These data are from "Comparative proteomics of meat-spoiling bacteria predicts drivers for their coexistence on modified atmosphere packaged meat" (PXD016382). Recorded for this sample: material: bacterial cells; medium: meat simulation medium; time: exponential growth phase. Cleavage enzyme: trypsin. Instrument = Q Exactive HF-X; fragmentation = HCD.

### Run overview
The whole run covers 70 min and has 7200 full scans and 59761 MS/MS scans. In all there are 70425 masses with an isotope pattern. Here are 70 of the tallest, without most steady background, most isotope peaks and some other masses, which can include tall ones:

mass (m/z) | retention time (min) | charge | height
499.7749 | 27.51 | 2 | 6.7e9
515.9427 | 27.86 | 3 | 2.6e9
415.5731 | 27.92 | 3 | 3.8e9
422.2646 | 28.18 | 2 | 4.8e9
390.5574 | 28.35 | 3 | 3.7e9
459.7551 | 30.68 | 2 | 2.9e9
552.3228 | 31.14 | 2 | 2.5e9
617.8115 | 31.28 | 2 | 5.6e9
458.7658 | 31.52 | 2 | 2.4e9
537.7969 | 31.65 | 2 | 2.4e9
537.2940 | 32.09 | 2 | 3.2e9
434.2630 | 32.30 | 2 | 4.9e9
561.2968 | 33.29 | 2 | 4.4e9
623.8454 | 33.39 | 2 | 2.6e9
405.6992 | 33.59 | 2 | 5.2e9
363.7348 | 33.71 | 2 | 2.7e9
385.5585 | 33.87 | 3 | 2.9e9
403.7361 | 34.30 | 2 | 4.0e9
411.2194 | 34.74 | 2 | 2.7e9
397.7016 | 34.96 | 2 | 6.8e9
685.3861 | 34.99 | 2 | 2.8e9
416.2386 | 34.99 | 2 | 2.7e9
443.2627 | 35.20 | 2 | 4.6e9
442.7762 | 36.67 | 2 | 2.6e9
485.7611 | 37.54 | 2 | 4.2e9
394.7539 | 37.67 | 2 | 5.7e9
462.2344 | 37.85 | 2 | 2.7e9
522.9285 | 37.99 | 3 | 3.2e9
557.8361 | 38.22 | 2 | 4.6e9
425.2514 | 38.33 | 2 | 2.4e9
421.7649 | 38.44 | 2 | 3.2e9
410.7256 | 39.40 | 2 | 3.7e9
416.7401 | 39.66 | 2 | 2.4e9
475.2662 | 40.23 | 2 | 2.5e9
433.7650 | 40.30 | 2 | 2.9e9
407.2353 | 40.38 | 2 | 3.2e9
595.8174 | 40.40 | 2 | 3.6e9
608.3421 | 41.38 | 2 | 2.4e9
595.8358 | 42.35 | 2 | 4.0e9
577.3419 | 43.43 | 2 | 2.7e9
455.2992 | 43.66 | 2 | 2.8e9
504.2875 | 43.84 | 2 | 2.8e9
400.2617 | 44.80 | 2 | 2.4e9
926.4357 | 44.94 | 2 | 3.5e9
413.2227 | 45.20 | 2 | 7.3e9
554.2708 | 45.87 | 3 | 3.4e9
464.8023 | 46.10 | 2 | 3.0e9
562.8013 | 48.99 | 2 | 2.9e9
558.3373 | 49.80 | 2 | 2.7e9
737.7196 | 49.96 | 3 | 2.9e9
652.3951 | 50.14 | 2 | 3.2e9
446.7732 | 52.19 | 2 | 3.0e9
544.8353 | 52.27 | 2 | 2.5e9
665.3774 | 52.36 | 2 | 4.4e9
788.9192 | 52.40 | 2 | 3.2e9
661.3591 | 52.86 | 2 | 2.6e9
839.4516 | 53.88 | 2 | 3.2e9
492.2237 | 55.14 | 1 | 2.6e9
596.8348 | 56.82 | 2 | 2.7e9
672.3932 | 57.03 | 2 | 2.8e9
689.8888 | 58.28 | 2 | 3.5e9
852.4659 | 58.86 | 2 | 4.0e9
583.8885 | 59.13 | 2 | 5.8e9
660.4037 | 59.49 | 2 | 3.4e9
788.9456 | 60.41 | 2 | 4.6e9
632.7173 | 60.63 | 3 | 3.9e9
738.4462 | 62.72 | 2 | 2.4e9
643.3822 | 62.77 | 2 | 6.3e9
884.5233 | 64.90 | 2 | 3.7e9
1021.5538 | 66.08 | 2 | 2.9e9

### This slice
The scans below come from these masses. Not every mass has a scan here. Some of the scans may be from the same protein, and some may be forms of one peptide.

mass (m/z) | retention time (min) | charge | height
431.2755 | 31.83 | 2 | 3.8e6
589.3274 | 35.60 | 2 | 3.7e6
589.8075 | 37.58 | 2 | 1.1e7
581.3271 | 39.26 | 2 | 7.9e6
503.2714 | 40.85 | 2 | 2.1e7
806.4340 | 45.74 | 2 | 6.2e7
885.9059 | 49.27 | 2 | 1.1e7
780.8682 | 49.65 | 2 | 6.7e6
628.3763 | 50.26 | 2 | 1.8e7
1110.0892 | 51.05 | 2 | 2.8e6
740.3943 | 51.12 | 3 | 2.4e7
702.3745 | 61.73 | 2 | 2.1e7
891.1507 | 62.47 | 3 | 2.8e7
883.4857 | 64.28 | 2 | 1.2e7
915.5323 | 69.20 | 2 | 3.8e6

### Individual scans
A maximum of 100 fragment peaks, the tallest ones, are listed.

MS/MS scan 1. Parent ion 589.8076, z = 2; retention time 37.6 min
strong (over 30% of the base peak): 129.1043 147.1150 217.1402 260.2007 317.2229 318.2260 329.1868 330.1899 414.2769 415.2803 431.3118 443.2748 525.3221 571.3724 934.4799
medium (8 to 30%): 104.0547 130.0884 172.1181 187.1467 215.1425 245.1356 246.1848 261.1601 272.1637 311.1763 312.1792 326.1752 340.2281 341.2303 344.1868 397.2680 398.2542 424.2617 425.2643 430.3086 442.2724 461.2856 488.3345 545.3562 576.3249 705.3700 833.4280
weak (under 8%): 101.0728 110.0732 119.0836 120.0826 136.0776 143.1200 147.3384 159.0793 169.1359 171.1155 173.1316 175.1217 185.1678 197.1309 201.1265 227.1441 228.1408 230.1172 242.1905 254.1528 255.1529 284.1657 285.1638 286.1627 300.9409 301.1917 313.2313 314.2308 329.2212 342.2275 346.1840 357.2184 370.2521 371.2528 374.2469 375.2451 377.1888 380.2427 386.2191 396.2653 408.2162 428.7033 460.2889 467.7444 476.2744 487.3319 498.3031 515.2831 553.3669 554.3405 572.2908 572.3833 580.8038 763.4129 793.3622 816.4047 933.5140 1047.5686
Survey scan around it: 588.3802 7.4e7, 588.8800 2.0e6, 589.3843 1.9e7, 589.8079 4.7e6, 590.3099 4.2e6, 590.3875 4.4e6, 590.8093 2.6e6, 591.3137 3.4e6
Peak identities: [(147.1150, "y1 +K"), (260.2007, "y2 +I"), (576.3249, "y5 +GC[Carbamidomethyl]V"), (705.3700, "y6 +E"), (833.4280, "y7 +Q"), (934.4799, "y8 +T"), (467.7444, "y8²⁺"), (1047.5686, "y9 +L"), (245.1356, "b2 +ML"), (346.1840, "b3 +T"), (129.1043, "y1-H2O"), (130.0884, "y1-NH3"), (242.1905, "y2-H2O"), (344.1868, "y6-H2O²⁺"), (816.4047, "y7-NH3"), (408.2162, "y7-H2O²⁺"), (515.2831, "y9-H2O²⁺"), (217.1402, "a2"), (580.8038, "precursor-H2O²⁺"), (101.0728, "immonium Q"), (104.0547, "immonium M")]
Rank 1: MLTQEGC[Carbamidomethyl]VIK (99%)
Protein: SAM-dependent methyltransferase (CNY62_08120, A0A1D2LX68)

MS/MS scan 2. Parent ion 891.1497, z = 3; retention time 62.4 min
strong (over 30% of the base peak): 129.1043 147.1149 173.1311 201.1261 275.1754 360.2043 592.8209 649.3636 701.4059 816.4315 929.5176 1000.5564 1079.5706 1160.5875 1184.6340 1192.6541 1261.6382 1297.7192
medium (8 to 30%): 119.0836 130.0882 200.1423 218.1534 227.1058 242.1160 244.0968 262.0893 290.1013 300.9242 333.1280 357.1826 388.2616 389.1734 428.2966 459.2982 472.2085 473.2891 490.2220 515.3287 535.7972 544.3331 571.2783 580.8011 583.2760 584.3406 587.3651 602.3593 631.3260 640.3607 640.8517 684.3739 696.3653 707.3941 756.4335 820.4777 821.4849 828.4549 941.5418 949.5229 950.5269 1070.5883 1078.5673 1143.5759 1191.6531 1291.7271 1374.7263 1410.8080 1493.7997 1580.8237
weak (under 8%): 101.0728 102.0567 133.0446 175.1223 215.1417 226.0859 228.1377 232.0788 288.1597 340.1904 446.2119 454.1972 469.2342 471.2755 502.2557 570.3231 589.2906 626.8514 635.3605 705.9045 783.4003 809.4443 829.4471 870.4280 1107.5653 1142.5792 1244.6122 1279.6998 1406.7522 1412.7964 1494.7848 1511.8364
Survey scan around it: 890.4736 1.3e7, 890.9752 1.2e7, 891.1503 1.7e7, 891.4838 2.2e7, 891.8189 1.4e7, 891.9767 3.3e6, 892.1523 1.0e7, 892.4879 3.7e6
Peak identities: [(147.1149, "y1 +K"), (218.1534, "y2 +A"), (275.1754, "y3 +G"), (388.2616, "y4 +L"), (459.2982, "y5 +A"), (587.3651, "y6 +Q"), (701.4059, "y7 +N"), (816.4315, "y8 +D"), (929.5176, "y9 +L"), (1000.5564, "y10 +A"), (1160.5875, "y11 +C[Carbamidomethyl]"), (580.8011, "y11²⁺"), (1261.6382, "y12 +T"), (631.3260, "y12²⁺"), (1374.7263, "y13 +I"), (428.2966, "b4"), (515.3287, "b5 +S"), (602.3593, "b6 +S"), (828.4549, "b8 +PE"), (941.5418, "b9 +I"), (471.2755, "b9²⁺"), (1070.5883, "b10 +E"), (535.7972, "b10²⁺"), (1184.6340, "b11 +N"), (592.8209, "b11²⁺"), (1297.7192, "b12 +L"), (649.3636, "b12²⁺"), (1410.8080, "b13 +I"), (705.9045, "b13²⁺"), (756.4335, "b14²⁺ +T"), (129.1043, "y1-H2O"), (130.0882, "y1-NH3"), (200.1423, "y2-H2O"), (201.1261, "y2-NH3"), (684.3739, "y7-NH3"), (1244.6122, "y12-NH3"), (1279.6998, "b12-H2O"), (640.3607, "b12-H2O²⁺"), (640.8517, "b12-NH3²⁺"), (215.1417, "int(IT)"), (226.0859, "int(EN-H2O)"), (227.1058, "int(PE)"), (228.1377, "int(NL)"), (232.0788, "int(C[Carbamidomethyl]A)"), (244.0968, "int(EN)"), (262.0893, "int(TC[Carbamidomethyl])"), (333.1280, "int(TC[Carbamidomethyl]A)"), (340.1904, "int(PEI)"), (357.1826, "int(IEN)"), (446.2119, "int(ITC[Carbamidomethyl]A)"), (469.2342, "int(PEIE)"), (696.3653, "int(PEIENL)"), (101.0728, "immonium Q"), (102.0567, "immonium E"), (133.0446, "immonium C(cam)")]
Rank 1: KLSVSSPEIENLITC[Carbamidomethyl]ALDNQALGAK (99%)
Protein: Mevalonate kinase (mvk, A0A1D2LEX1)

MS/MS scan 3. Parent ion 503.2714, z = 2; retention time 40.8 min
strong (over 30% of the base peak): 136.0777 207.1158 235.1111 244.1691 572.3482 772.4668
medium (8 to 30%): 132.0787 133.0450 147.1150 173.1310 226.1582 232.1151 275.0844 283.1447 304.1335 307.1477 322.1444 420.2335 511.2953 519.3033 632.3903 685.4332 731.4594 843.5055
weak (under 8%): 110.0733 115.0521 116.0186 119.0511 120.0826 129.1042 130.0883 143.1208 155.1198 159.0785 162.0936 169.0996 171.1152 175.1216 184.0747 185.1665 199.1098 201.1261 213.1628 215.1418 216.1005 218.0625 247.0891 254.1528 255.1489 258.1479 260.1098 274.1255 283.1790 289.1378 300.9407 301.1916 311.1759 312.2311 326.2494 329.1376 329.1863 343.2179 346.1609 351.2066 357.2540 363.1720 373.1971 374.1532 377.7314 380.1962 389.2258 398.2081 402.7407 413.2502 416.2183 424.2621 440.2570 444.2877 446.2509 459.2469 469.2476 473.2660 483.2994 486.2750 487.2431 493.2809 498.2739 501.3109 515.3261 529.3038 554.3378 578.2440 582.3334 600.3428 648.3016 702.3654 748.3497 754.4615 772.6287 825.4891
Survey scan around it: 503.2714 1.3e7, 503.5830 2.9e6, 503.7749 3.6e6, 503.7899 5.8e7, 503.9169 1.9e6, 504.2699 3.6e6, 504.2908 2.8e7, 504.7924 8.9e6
Peak identities: [(147.1150, "y1 +K"), (307.1477, "y2 +C[Carbamidomethyl]"), (420.2335, "y3 +L"), (519.3033, "y4 +V"), (632.3903, "y5 +I"), (731.4594, "y6 +V"), (446.2509, "y7²⁺ +C[Carbamidomethyl]"), (115.0521, "b2 +GG"), (275.0844, "b3 +C[Carbamidomethyl]"), (374.1532, "b4 +V"), (487.2431, "b5 +I"), (129.1042, "y1-H2O"), (130.0883, "y1-NH3"), (289.1378, "y2-H2O"), (247.0891, "a3"), (346.1609, "a4"), (459.2469, "a5"), (133.0450, "immonium C(cam)")]
Rank 1: GGC[Carbamidomethyl]VIVLC[Carbamidomethyl]K (99%)
Protein: Mevalonate kinase (mvk, A0A1D2LEX1)
Probable second peptide in the scan: YASLGASIPK, charge 2, m/z 503.79; its peaks: b2 235.1111, y2 244.1691, b3 322.1444, y3 357.2540, y4 444.2877, y5 515.3261, y6 572.3482, y7 685.4332, y8 772.4668, y9 843.5055

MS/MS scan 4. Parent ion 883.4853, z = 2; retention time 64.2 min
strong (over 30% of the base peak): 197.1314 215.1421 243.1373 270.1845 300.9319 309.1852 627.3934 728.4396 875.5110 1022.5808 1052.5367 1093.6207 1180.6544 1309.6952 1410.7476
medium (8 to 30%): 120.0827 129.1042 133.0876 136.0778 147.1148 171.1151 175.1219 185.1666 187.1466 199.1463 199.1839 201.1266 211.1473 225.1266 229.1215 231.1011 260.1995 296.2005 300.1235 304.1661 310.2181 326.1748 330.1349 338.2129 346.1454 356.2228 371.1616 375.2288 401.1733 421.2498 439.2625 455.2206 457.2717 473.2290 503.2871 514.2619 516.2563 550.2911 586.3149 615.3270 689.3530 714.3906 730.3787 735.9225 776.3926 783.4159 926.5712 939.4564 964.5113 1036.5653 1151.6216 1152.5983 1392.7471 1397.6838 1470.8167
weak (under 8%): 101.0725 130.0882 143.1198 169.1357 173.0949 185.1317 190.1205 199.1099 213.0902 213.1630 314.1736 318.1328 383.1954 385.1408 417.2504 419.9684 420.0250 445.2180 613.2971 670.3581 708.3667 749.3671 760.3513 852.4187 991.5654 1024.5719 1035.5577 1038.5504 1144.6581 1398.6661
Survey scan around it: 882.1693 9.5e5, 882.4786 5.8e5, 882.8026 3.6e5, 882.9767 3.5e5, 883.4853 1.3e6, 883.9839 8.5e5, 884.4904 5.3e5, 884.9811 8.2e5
Peak identities: [(175.1219, "y1 +R"), (304.1661, "y2 +E"), (417.2504, "y3 +L"), (627.3934, "y5 +PL"), (728.4396, "y6 +T"), (875.5110, "y7 +F"), (1022.5808, "y8 +F"), (1093.6207, "y9 +A"), (1180.6544, "y10 +S"), (1309.6952, "y11 +E"), (1410.7476, "y12 +T"), (243.1373, "b2 +EL"), (356.2228, "b3 +I"), (457.2717, "b4 +T"), (586.3149, "b5 +E"), (1392.7471, "y12-H2O"), (225.1266, "b2-H2O"), (338.2129, "b3-H2O"), (439.2625, "b4-H2O"), (215.1421, "a2"), (171.1151, "int(TP-CO)"), (199.1099, "int(TP)"), (211.1473, "int(PL)"), (213.0902, "int(TE-H2O)"), (231.1011, "int(TE)"), (300.1235, "int(TES-H2O)"), (318.1328, "int(TES)"), (120.0827, "immonium F")]
Rank 1: ELITESAFFTPLLER (99%)
Protein: SAM-dependent methyltransferase (CNY62_08120, A0A1D2LX68)

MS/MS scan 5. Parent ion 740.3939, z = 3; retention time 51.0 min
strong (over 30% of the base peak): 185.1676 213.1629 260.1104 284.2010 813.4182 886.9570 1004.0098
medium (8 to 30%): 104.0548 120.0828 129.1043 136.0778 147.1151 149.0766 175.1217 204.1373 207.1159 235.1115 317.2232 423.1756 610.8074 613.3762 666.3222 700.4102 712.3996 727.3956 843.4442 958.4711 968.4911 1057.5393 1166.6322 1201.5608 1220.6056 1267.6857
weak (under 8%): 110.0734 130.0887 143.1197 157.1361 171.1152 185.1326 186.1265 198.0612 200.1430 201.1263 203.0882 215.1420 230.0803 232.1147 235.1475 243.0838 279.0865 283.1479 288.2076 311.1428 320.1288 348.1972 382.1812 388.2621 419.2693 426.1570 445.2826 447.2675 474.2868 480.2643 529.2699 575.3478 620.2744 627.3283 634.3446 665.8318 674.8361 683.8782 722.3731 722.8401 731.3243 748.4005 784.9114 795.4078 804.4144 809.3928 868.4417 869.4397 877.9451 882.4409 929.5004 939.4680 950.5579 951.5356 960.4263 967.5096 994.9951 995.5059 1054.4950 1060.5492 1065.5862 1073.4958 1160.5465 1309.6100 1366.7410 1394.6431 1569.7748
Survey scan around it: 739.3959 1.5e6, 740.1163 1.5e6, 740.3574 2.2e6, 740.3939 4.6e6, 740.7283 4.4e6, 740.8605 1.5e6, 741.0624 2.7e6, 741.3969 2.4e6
Peak identities: [(147.1151, "y1 +K"), (204.1373, "y2 +G"), (317.2232, "y3 +I"), (388.2621, "y4 +A"), (445.2826, "y5 +G"), (613.3762, "y7 +PA"), (700.4102, "y8 +S"), (950.5579, "y10 +HI"), (1065.5862, "y11 +D"), (1166.6322, "y12 +T"), (1267.6857, "y13 +T"), (634.3446, "y13²⁺"), (1366.7410, "y14 +V"), (683.8782, "y14²⁺"), (727.3956, "y15²⁺ +S"), (784.9114, "y16²⁺ +D"), (813.4182, "y17²⁺ +G"), (886.9570, "y18²⁺ +F"), (968.4911, "y19²⁺ +Y"), (1004.0098, "y20²⁺ +A"), (1060.5492, "y21²⁺ +L"), (213.1629, "b2 +VL"), (284.2010, "b3 +A"), (447.2675, "b4 +Y"), (129.1043, "y1-H2O"), (130.0887, "y1-NH3"), (186.1265, "y2-H2O"), (804.4144, "y17-H2O²⁺"), (877.9451, "y18-H2O²⁺"), (994.9951, "y20-H2O²⁺"), (185.1676, "a2"), (419.2693, "a4"), (143.1197, "int(IG-CO)"), (157.1361, "int(LA-CO)"), (171.1152, "int(IG)"), (185.1326, "int(LA)"), (201.1263, "int(VT)"), (207.1159, "int(AY-CO)"), (235.1115, "int(AY)"), (283.1479, "int(YF-CO)"), (311.1428, "int(YF)"), (320.1288, "int(FGD)"), (348.1972, "int(LAY)"), (382.1812, "int(AYF)"), (110.0734, "immonium H"), (120.0828, "immonium F"), (136.0778, "immonium Y")]
Rank 1: VLAYFGDSVTTDHISPAGAIGK (99%)
Protein: Aconitate hydratase (acnA, A0A1D2K4S7)
Probable second peptide in the scan: MQYVDMHTWLR, charge 2, m/z 740.36; its peaks: y1 175.1217, b2 260.1104, y2 288.2076, b3 423.1756, y3 474.2868, y5 712.3996, y6 843.4442, y7 958.4711, y8 1057.5393, y9 1220.6056

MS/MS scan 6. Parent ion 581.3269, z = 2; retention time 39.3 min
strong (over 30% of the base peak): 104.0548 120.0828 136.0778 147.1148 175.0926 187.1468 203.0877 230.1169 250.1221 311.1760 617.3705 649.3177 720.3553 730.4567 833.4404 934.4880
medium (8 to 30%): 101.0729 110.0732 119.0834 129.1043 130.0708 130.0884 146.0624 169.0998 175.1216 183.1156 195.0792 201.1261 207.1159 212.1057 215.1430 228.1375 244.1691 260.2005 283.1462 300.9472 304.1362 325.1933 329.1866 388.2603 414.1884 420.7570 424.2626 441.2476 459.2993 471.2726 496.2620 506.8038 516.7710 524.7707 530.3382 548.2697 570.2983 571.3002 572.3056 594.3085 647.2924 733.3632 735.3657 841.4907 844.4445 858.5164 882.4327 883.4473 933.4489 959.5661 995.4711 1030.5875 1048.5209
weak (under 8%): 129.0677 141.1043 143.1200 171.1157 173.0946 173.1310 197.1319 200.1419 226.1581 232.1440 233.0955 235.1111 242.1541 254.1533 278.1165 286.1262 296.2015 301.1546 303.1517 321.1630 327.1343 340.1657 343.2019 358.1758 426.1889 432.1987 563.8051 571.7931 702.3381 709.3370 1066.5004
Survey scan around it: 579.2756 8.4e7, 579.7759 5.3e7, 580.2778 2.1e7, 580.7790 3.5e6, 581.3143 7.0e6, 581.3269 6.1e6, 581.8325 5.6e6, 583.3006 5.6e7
Peak identities: [(147.1148, "y1 +K"), (260.2005, "y2 +I"), (388.2603, "y4 +GA"), (459.2993, "y5 +A"), (530.3382, "y6 +A"), (617.3705, "y7 +S"), (730.4567, "y8 +L"), (858.5164, "y9 +Q"), (959.5661, "y10 +T"), (203.0877, "b2 +MA"), (304.1362, "b3 +T"), (432.1987, "b4 +Q"), (129.1043, "y1-H2O"), (130.0884, "y1-NH3"), (841.4907, "y9-NH3"), (420.7570, "y9-H2O²⁺"), (506.8038, "y11-H2O²⁺"), (286.1262, "b3-H2O"), (414.1884, "b4-H2O"), (175.0926, "a2"), (212.1057, "int(SAA-H2O)"), (230.1169, "int(SAA)"), (242.1541, "int(GAI)"), (283.1462, "int(ATQ-H2O)"), (301.1546, "int(ATQ)"), (311.1760, "int(QLS-H2O)"), (325.1933, "int(TQL-H2O)"), (329.1866, "int(QLS)"), (343.2019, "int(TQL)"), (101.0729, "immonium Q"), (104.0548, "immonium M")]
Rank 1: MATQLSAAGAIK (99%)
Protein: Mevalonate kinase (mvk, A0A1D2LEX1)

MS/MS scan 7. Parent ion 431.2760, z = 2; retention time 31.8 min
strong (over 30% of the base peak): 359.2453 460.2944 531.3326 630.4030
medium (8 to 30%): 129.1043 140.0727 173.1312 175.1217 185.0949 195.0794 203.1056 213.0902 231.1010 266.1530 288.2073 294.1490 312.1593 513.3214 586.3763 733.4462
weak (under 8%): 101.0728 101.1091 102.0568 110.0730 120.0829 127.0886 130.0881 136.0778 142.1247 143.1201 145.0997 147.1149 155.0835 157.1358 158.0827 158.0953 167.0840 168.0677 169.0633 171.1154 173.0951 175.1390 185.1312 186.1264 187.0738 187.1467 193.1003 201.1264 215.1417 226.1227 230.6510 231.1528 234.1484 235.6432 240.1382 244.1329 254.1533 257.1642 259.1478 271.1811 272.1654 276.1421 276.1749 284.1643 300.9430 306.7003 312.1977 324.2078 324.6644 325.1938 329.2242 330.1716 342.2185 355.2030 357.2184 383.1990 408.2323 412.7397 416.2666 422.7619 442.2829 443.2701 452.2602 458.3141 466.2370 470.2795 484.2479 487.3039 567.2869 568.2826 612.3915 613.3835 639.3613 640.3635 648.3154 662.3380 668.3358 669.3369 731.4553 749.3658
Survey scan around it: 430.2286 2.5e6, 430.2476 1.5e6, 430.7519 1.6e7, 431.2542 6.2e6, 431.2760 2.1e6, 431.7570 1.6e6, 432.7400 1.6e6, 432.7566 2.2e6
Peak identities: [(175.1217, "y1 +R"), (359.2453, "y3 +IA"), (458.3141, "y4 +V"), (586.3763, "y5 +Q"), (733.4462, "y6 +F"), (276.1749, "b2 +KF"), (158.0953, "y1-NH3"), (342.2185, "y3-NH3"), (259.1478, "b2-NH3"), (101.1091, "a1"), (422.7619, "precursor-NH3²⁺"), (101.0728, "immonium Q"), (120.0829, "immonium F")]
Rank 1: KFQVIAR (85%); alternatively KFQVAIR (10%)
The peaks leave doubt about the order of one residue pair.
Protein: Aconitate hydratase (acnA, A0A1D2K4S7)
Probable second peptide in the scan: ETVATAIR, charge 2, m/z 430.75; its peaks: b2 231.1010, y2 288.2073, b3 330.1716, y4 460.2944, y5 531.3326, y6 630.4030, y7 731.4553

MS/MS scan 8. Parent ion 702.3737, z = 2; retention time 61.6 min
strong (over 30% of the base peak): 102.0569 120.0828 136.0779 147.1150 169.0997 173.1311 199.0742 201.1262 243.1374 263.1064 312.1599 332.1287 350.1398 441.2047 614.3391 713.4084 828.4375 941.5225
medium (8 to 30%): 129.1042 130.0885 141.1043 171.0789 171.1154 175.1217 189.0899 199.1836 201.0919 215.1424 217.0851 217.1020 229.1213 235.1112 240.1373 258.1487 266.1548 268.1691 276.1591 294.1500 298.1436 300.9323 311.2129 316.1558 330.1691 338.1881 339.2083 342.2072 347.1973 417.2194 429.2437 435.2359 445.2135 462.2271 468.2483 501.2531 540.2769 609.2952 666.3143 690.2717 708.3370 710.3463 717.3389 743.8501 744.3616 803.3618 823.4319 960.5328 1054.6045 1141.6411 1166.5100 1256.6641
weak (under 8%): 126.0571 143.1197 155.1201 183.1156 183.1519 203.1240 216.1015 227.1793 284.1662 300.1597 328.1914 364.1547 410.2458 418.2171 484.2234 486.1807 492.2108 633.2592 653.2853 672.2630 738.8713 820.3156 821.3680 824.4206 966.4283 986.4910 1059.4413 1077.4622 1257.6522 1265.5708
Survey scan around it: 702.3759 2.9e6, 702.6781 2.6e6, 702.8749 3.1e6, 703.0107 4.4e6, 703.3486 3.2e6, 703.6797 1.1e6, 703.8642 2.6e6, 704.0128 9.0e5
Peak identities: [(175.1217, "y1 +R"), (338.1881, "y2 +Y"), (501.2531, "y3 +Y"), (614.3391, "y4 +I"), (713.4084, "y5 +V"), (828.4375, "y6 +D"), (941.5225, "y7 +I"), (1054.6045, "y8 +L"), (1141.6411, "y9 +S"), (1256.6641, "y10 +D"), (263.1064, "b2 +FD"), (350.1398, "b3 +S"), (484.2234, "y3-NH3"), (332.1287, "b3-H2O"), (445.2135, "b4-H2O"), (235.1112, "a2"), (298.1436, "int(DSL-H2O)"), (316.1558, "int(DSL)"), (328.1914, "int(IDV)"), (342.2072, "int(LID)"), (429.2437, "int(DSLI)"), (120.0828, "immonium F"), (136.0779, "immonium Y")]
Rank 1: FDSLIDVIYYR (99%)
Protein: Aconitate hydratase (acnA, A0A1D2K4S7)

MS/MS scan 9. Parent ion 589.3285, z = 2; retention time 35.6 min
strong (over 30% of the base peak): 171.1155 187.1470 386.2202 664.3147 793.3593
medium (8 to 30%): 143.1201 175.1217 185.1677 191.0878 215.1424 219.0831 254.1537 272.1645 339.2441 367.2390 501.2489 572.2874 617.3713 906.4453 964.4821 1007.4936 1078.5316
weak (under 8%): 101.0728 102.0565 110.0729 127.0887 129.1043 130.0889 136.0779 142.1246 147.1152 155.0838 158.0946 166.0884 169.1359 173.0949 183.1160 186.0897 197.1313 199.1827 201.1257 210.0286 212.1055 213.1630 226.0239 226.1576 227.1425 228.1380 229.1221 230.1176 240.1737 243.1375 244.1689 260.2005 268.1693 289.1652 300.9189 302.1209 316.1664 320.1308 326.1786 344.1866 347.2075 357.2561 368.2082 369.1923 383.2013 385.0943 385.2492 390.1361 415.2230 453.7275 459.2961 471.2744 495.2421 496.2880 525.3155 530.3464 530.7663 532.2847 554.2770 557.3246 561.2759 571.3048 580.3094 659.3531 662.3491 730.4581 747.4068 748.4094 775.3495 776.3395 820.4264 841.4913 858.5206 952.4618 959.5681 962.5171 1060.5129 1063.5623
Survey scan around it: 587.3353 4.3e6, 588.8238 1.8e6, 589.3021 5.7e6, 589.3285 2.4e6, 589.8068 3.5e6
Against scan 6, the neutral mass is about 16.00 Da heavier. Shared peaks include that scan's y1, y2, y5, y7, y8, y9 and y10. Shifted by that mass: scan 6's b3 to 320.1308.
Peak identities: [(147.1152, "y1 +K"), (260.2005, "y2 +I"), (459.2961, "y5 +AGA"), (617.3713, "y7 +SA"), (730.4581, "y8 +L"), (858.5206, "y9 +Q"), (959.5681, "y10 +T"), (219.0831, "b2 +M[Oxidation]A"), (320.1308, "b3 +T"), (561.2759, "b5 +QL"), (129.1043, "y1-H2O"), (130.0889, "y1-NH3"), (841.4913, "y9-NH3"), (155.0838, "b2-CH4SO"), (302.1209, "b3-H2O"), (191.0878, "a2"), (557.3246, "precursor-CH4SO²⁺"), (101.0728, "immonium Q")]
Rank 1: M[Oxidation]ATQLSAAGAIK (90%)
Protein: Mevalonate kinase (mvk, A0A1D2LEX1)
Probable second peptide in the scan: VATIEYDPNR, charge 2, m/z 589.30; its peaks: b2 171.1155, y1 175.1217, b3 272.1645, y2 289.1652, b4 385.2492, y3 386.2202, y4 501.2489, y5 664.3147, y6 793.3593, y7 906.4453, y8 1007.4936, y9 1078.5316

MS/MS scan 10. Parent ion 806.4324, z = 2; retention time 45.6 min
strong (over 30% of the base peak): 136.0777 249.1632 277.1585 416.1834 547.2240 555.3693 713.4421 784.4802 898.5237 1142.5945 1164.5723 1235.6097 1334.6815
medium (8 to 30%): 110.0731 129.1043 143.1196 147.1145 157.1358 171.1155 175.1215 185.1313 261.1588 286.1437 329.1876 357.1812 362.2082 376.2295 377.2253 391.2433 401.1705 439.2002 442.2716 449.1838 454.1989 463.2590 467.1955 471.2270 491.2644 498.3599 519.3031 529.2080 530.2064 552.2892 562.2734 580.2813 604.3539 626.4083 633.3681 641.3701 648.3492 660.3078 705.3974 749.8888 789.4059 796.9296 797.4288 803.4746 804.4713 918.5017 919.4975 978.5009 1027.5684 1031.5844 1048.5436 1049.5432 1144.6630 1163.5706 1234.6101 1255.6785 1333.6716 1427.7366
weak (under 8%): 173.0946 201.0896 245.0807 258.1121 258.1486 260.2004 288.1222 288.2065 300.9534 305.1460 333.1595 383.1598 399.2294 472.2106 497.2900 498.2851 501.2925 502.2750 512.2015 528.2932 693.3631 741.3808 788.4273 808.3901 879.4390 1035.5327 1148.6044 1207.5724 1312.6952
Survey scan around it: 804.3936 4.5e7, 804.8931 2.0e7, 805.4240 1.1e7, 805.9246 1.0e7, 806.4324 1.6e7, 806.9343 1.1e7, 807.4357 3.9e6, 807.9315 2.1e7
Peak identities: [(147.1145, "y1 +K"), (261.1588, "y2 +N"), (362.2082, "y3 +T"), (463.2590, "y4 +T"), (633.3681, "y6 +GI"), (803.4746, "y8 +AV"), (918.5017, "y9 +D"), (1031.5844, "y10 +L"), (1144.6630, "y11 +I"), (641.3701, "y12²⁺ +H"), (201.0896, "b2 +EA"), (467.1955, "b4 +EH"), (580.2813, "b5 +I"), (693.3631, "b6 +L"), (808.3901, "b7 +D"), (879.4390, "b8 +A"), (978.5009, "b9 +V"), (1035.5327, "b10 +G"), (1148.6044, "b11 +I"), (129.1043, "y1-H2O"), (449.1838, "b4-H2O"), (562.2734, "b5-H2O"), (173.0946, "a2"), (439.2002, "a4"), (552.2892, "a5"), (796.9296, "precursor-H2O²⁺"), (797.4288, "precursor-NH3²⁺"), (110.0731, "immonium H")]
Rank 1: EAEHILDAVGITTNK picked at isotope +1 (90%)
Protein: Serine hydroxymethyltransferase (glyA, A0A1D2KDI9)
Probable second peptide in the scan: YLVADEDVTLNTTR, charge 2, m/z 805.41; its peaks: y1 175.1215, b2 277.1585, b3 376.2295, y4 491.2644, y6 705.3974, y7 804.4713, y8 919.4975, y9 1048.5436, y10 1163.5706, y11 1234.6101, y12 1333.6716

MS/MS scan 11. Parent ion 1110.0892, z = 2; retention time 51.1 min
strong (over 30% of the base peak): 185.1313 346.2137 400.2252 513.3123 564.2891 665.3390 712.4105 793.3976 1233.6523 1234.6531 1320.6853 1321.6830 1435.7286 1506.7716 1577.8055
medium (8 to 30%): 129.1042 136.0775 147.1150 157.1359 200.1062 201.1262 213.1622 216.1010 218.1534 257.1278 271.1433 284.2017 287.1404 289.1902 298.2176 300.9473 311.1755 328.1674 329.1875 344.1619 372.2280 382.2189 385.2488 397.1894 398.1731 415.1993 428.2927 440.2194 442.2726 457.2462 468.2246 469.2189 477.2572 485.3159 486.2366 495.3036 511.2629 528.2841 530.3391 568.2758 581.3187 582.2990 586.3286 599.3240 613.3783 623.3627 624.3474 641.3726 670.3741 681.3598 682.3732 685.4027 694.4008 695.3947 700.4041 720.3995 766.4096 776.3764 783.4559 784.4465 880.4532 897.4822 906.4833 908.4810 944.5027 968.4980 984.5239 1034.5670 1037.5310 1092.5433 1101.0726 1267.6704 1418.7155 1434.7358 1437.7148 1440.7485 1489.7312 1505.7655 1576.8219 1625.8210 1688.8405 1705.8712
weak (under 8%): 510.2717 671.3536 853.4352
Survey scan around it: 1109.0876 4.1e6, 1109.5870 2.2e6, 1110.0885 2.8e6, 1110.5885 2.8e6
Same neutral mass as scan 5, at another charge and at about the same time. The peaks in common include scan 5's b2, b3, y1, y7, y8, y13 and y19²⁺.
Peak identities: [(147.1150, "y1 +K"), (613.3783, "y7"), (700.4041, "y8 +S"), (1267.6704, "y13"), (1625.8210, "y17"), (968.4980, "y19²⁺ +YF"), (213.1622, "b2 +VL"), (284.2017, "b3 +A"), (853.4352, "b8"), (129.1042, "y1-H2O"), (1435.7286, "y15-H2O"), (776.3764, "y16-NH3²⁺"), (1101.0726, "precursor-H2O²⁺"), (136.0775, "immonium Y")]
Rank 1: VLAYFGDSVTTDHISPAGAIGK (90%)
Protein: Aconitate hydratase (acnA, A0A1D2K4S7)

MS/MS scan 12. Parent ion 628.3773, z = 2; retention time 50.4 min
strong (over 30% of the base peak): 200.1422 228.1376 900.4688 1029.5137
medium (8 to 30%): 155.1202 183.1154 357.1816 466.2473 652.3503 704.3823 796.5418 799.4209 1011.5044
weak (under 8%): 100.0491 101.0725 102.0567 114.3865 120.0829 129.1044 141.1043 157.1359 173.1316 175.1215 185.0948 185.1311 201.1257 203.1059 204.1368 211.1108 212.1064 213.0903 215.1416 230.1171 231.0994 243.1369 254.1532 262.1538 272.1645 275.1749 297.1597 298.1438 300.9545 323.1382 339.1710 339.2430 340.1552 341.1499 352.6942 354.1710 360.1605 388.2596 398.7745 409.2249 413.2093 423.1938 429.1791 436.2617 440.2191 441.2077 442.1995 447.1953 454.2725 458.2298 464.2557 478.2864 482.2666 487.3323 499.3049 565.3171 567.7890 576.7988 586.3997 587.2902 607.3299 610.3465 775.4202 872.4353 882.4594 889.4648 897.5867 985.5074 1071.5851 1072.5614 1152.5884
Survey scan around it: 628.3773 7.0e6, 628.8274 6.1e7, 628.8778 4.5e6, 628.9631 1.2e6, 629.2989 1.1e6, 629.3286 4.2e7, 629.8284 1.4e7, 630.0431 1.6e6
Peak identities: [(204.1368, "y2 +GK"), (275.1749, "y3 +A"), (388.2596, "y4 +L"), (487.3323, "y5 +V"), (586.3997, "y6 +V"), (796.5418, "y8 +PL"), (398.7745, "y8²⁺"), (897.5867, "y9 +T"), (231.0994, "b2 +ET"), (129.1044, "y1-H2O"), (213.0903, "b2-H2O"), (341.1499, "b3-H2O"), (442.1995, "b4-H2O"), (102.0567, "a1"), (203.1059, "a2"), (101.0725, "immonium Q")]
Rank 1: ETQTPLVVLAGK (90%)
Protein: Aconitate hydratase (acnA, A0A1D2K4S7)
Probable second peptide in the scan: NIETFSVGFSR, charge 2, m/z 628.83; its peaks: y1 175.1215, b2 228.1376, y2 262.1538, b3 357.1816, y3 409.2249, b4 458.2298, y4 466.2473, y5 565.3171, y6 652.3503, y7 799.4209, y8 900.4688, y9 1029.5137

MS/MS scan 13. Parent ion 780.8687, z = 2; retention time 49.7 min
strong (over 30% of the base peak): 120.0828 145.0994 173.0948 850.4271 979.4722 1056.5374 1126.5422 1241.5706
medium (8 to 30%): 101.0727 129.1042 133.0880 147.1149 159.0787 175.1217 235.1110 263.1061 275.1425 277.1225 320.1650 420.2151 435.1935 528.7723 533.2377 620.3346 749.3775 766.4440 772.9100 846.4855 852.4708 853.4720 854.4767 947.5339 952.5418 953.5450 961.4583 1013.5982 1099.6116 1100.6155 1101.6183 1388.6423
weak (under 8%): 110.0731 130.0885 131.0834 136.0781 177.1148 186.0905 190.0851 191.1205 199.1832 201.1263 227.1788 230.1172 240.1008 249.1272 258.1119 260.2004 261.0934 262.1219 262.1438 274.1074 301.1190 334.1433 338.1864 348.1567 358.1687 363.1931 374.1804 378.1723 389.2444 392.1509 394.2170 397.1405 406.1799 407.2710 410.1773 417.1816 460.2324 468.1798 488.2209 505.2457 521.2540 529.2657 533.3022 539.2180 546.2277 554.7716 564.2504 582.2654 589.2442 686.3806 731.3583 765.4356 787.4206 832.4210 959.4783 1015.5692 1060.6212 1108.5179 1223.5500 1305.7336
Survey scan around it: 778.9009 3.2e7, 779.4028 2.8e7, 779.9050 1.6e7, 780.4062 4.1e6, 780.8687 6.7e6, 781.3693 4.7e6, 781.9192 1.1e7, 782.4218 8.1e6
Peak identities: [(147.1149, "y1 +K"), (262.1438, "y2 +D"), (363.1931, "y3 +T"), (420.2151, "y4 +G"), (533.3022, "y5 +L"), (620.3346, "y6 +S"), (749.3775, "y7 +E"), (850.4271, "y8 +T"), (979.4722, "y9 +E"), (1126.5422, "y10 +F"), (1241.5706, "y11 +D"), (1388.6423, "y12 +F"), (173.0948, "b2 +TA"), (320.1650, "b3 +F"), (435.1935, "b4 +D"), (582.2654, "b5 +F"), (129.1042, "y1-H2O"), (130.0885, "y1-NH3"), (832.4210, "y8-H2O"), (961.4583, "y9-H2O"), (554.7716, "y10-H2O²⁺"), (1223.5500, "y11-H2O"), (417.1816, "b4-H2O"), (564.2504, "b5-H2O"), (145.0994, "a2"), (131.0834, "int(GT-CO)"), (159.0787, "int(GT)"), (201.1263, "int(SL)"), (235.1110, "int(FD-CO)"), (249.1272, "int(FE-CO)"), (263.1061, "int(FD)"), (274.1074, "int(GTD)"), (277.1225, "int(FE)"), (334.1433, "int(AFD)"), (378.1723, "int(FET)"), (392.1509, "int(DFE)"), (410.1773, "int(FDF)"), (539.2180, "int(FDFE)"), (120.0828, "immonium F")]
Rank 1: TAFDFETESLGTDK (99%)
Protein: Aconitate hydratase (acnA, A0A1D2K4S7)

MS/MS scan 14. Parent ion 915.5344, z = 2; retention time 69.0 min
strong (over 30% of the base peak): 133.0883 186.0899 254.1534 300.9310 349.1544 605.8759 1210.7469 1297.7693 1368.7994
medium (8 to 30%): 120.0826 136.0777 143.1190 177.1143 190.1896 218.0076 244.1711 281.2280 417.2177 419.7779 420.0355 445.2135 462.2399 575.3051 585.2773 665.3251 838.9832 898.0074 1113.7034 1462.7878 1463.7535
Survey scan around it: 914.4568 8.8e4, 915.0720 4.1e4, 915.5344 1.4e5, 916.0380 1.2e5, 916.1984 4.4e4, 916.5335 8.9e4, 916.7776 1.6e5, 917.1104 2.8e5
Peak identities: [(1113.7034, "y11"), (1210.7469, "y12 +P"), (605.8759, "y12²⁺"), (1297.7693, "y13 +S"), (1368.7994, "y14 +A"), (186.0899, "b2 +AN"), (349.1544, "b3 +Y"), (462.2399, "b4 +L"), (445.2135, "b4-NH3"), (120.0826, "immonium F"), (136.0777, "immonium Y")]
Rank 1: ANYLASPPLVVAFALAGR (90%)
Protein: Aconitate hydratase (acnA, A0A1D2K4S7)

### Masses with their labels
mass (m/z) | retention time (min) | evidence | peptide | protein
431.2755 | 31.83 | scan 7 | KFQVIAR | acnA
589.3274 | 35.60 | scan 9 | M[Oxidation]ATQLSAAGAIK | mvk
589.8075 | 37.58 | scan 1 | MLTQEGC[Carbamidomethyl]VIK | SAM-dependent methyltransferase (A0A1D2LX68)
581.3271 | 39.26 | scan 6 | MATQLSAAGAIK | mvk
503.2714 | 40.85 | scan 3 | GGC[Carbamidomethyl]VIVLC[Carbamidomethyl]K | mvk
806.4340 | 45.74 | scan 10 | EAEHILDAVGITTNK picked at isotope +1 | glyA
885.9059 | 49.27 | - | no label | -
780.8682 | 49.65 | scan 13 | TAFDFETESLGTDK | acnA
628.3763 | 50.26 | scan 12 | ETQTPLVVLAGK | acnA
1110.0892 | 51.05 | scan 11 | VLAYFGDSVTTDHISPAGAIGK | acnA
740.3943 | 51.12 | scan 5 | VLAYFGDSVTTDHISPAGAIGK | acnA
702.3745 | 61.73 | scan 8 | FDSLIDVIYYR | acnA
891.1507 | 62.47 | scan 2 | KLSVSSPEIENLITC[Carbamidomethyl]ALDNQALGAK | mvk
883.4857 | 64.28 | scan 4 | ELITESAFFTPLLER | SAM-dependent methyltransferase (A0A1D2LX68)
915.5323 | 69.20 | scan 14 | ANYLASPPLVVAFALAGR | acnA

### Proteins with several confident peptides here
- Scans 1 and 4: 2 peptides of SAM-dependent methyltransferase (CNY62_08120, A0A1D2LX68). These scans cover residues 70-84 and 180-189 of its 285 residues.
- Scans 2, 3, 6 and 9: 3 peptides of Mevalonate kinase (mvk, A0A1D2LEX1). These scans cover residues 243-267, 274-282 and 290-301 of its 309 residues.
- Scans 5, 7, 8, 11, 12, 13 and 14: 6 peptides of Aconitate hydratase (acnA, A0A1D2K4S7). These scans cover residues 551-582, 670-691, 765-776 and 865-882 of its 899 residues.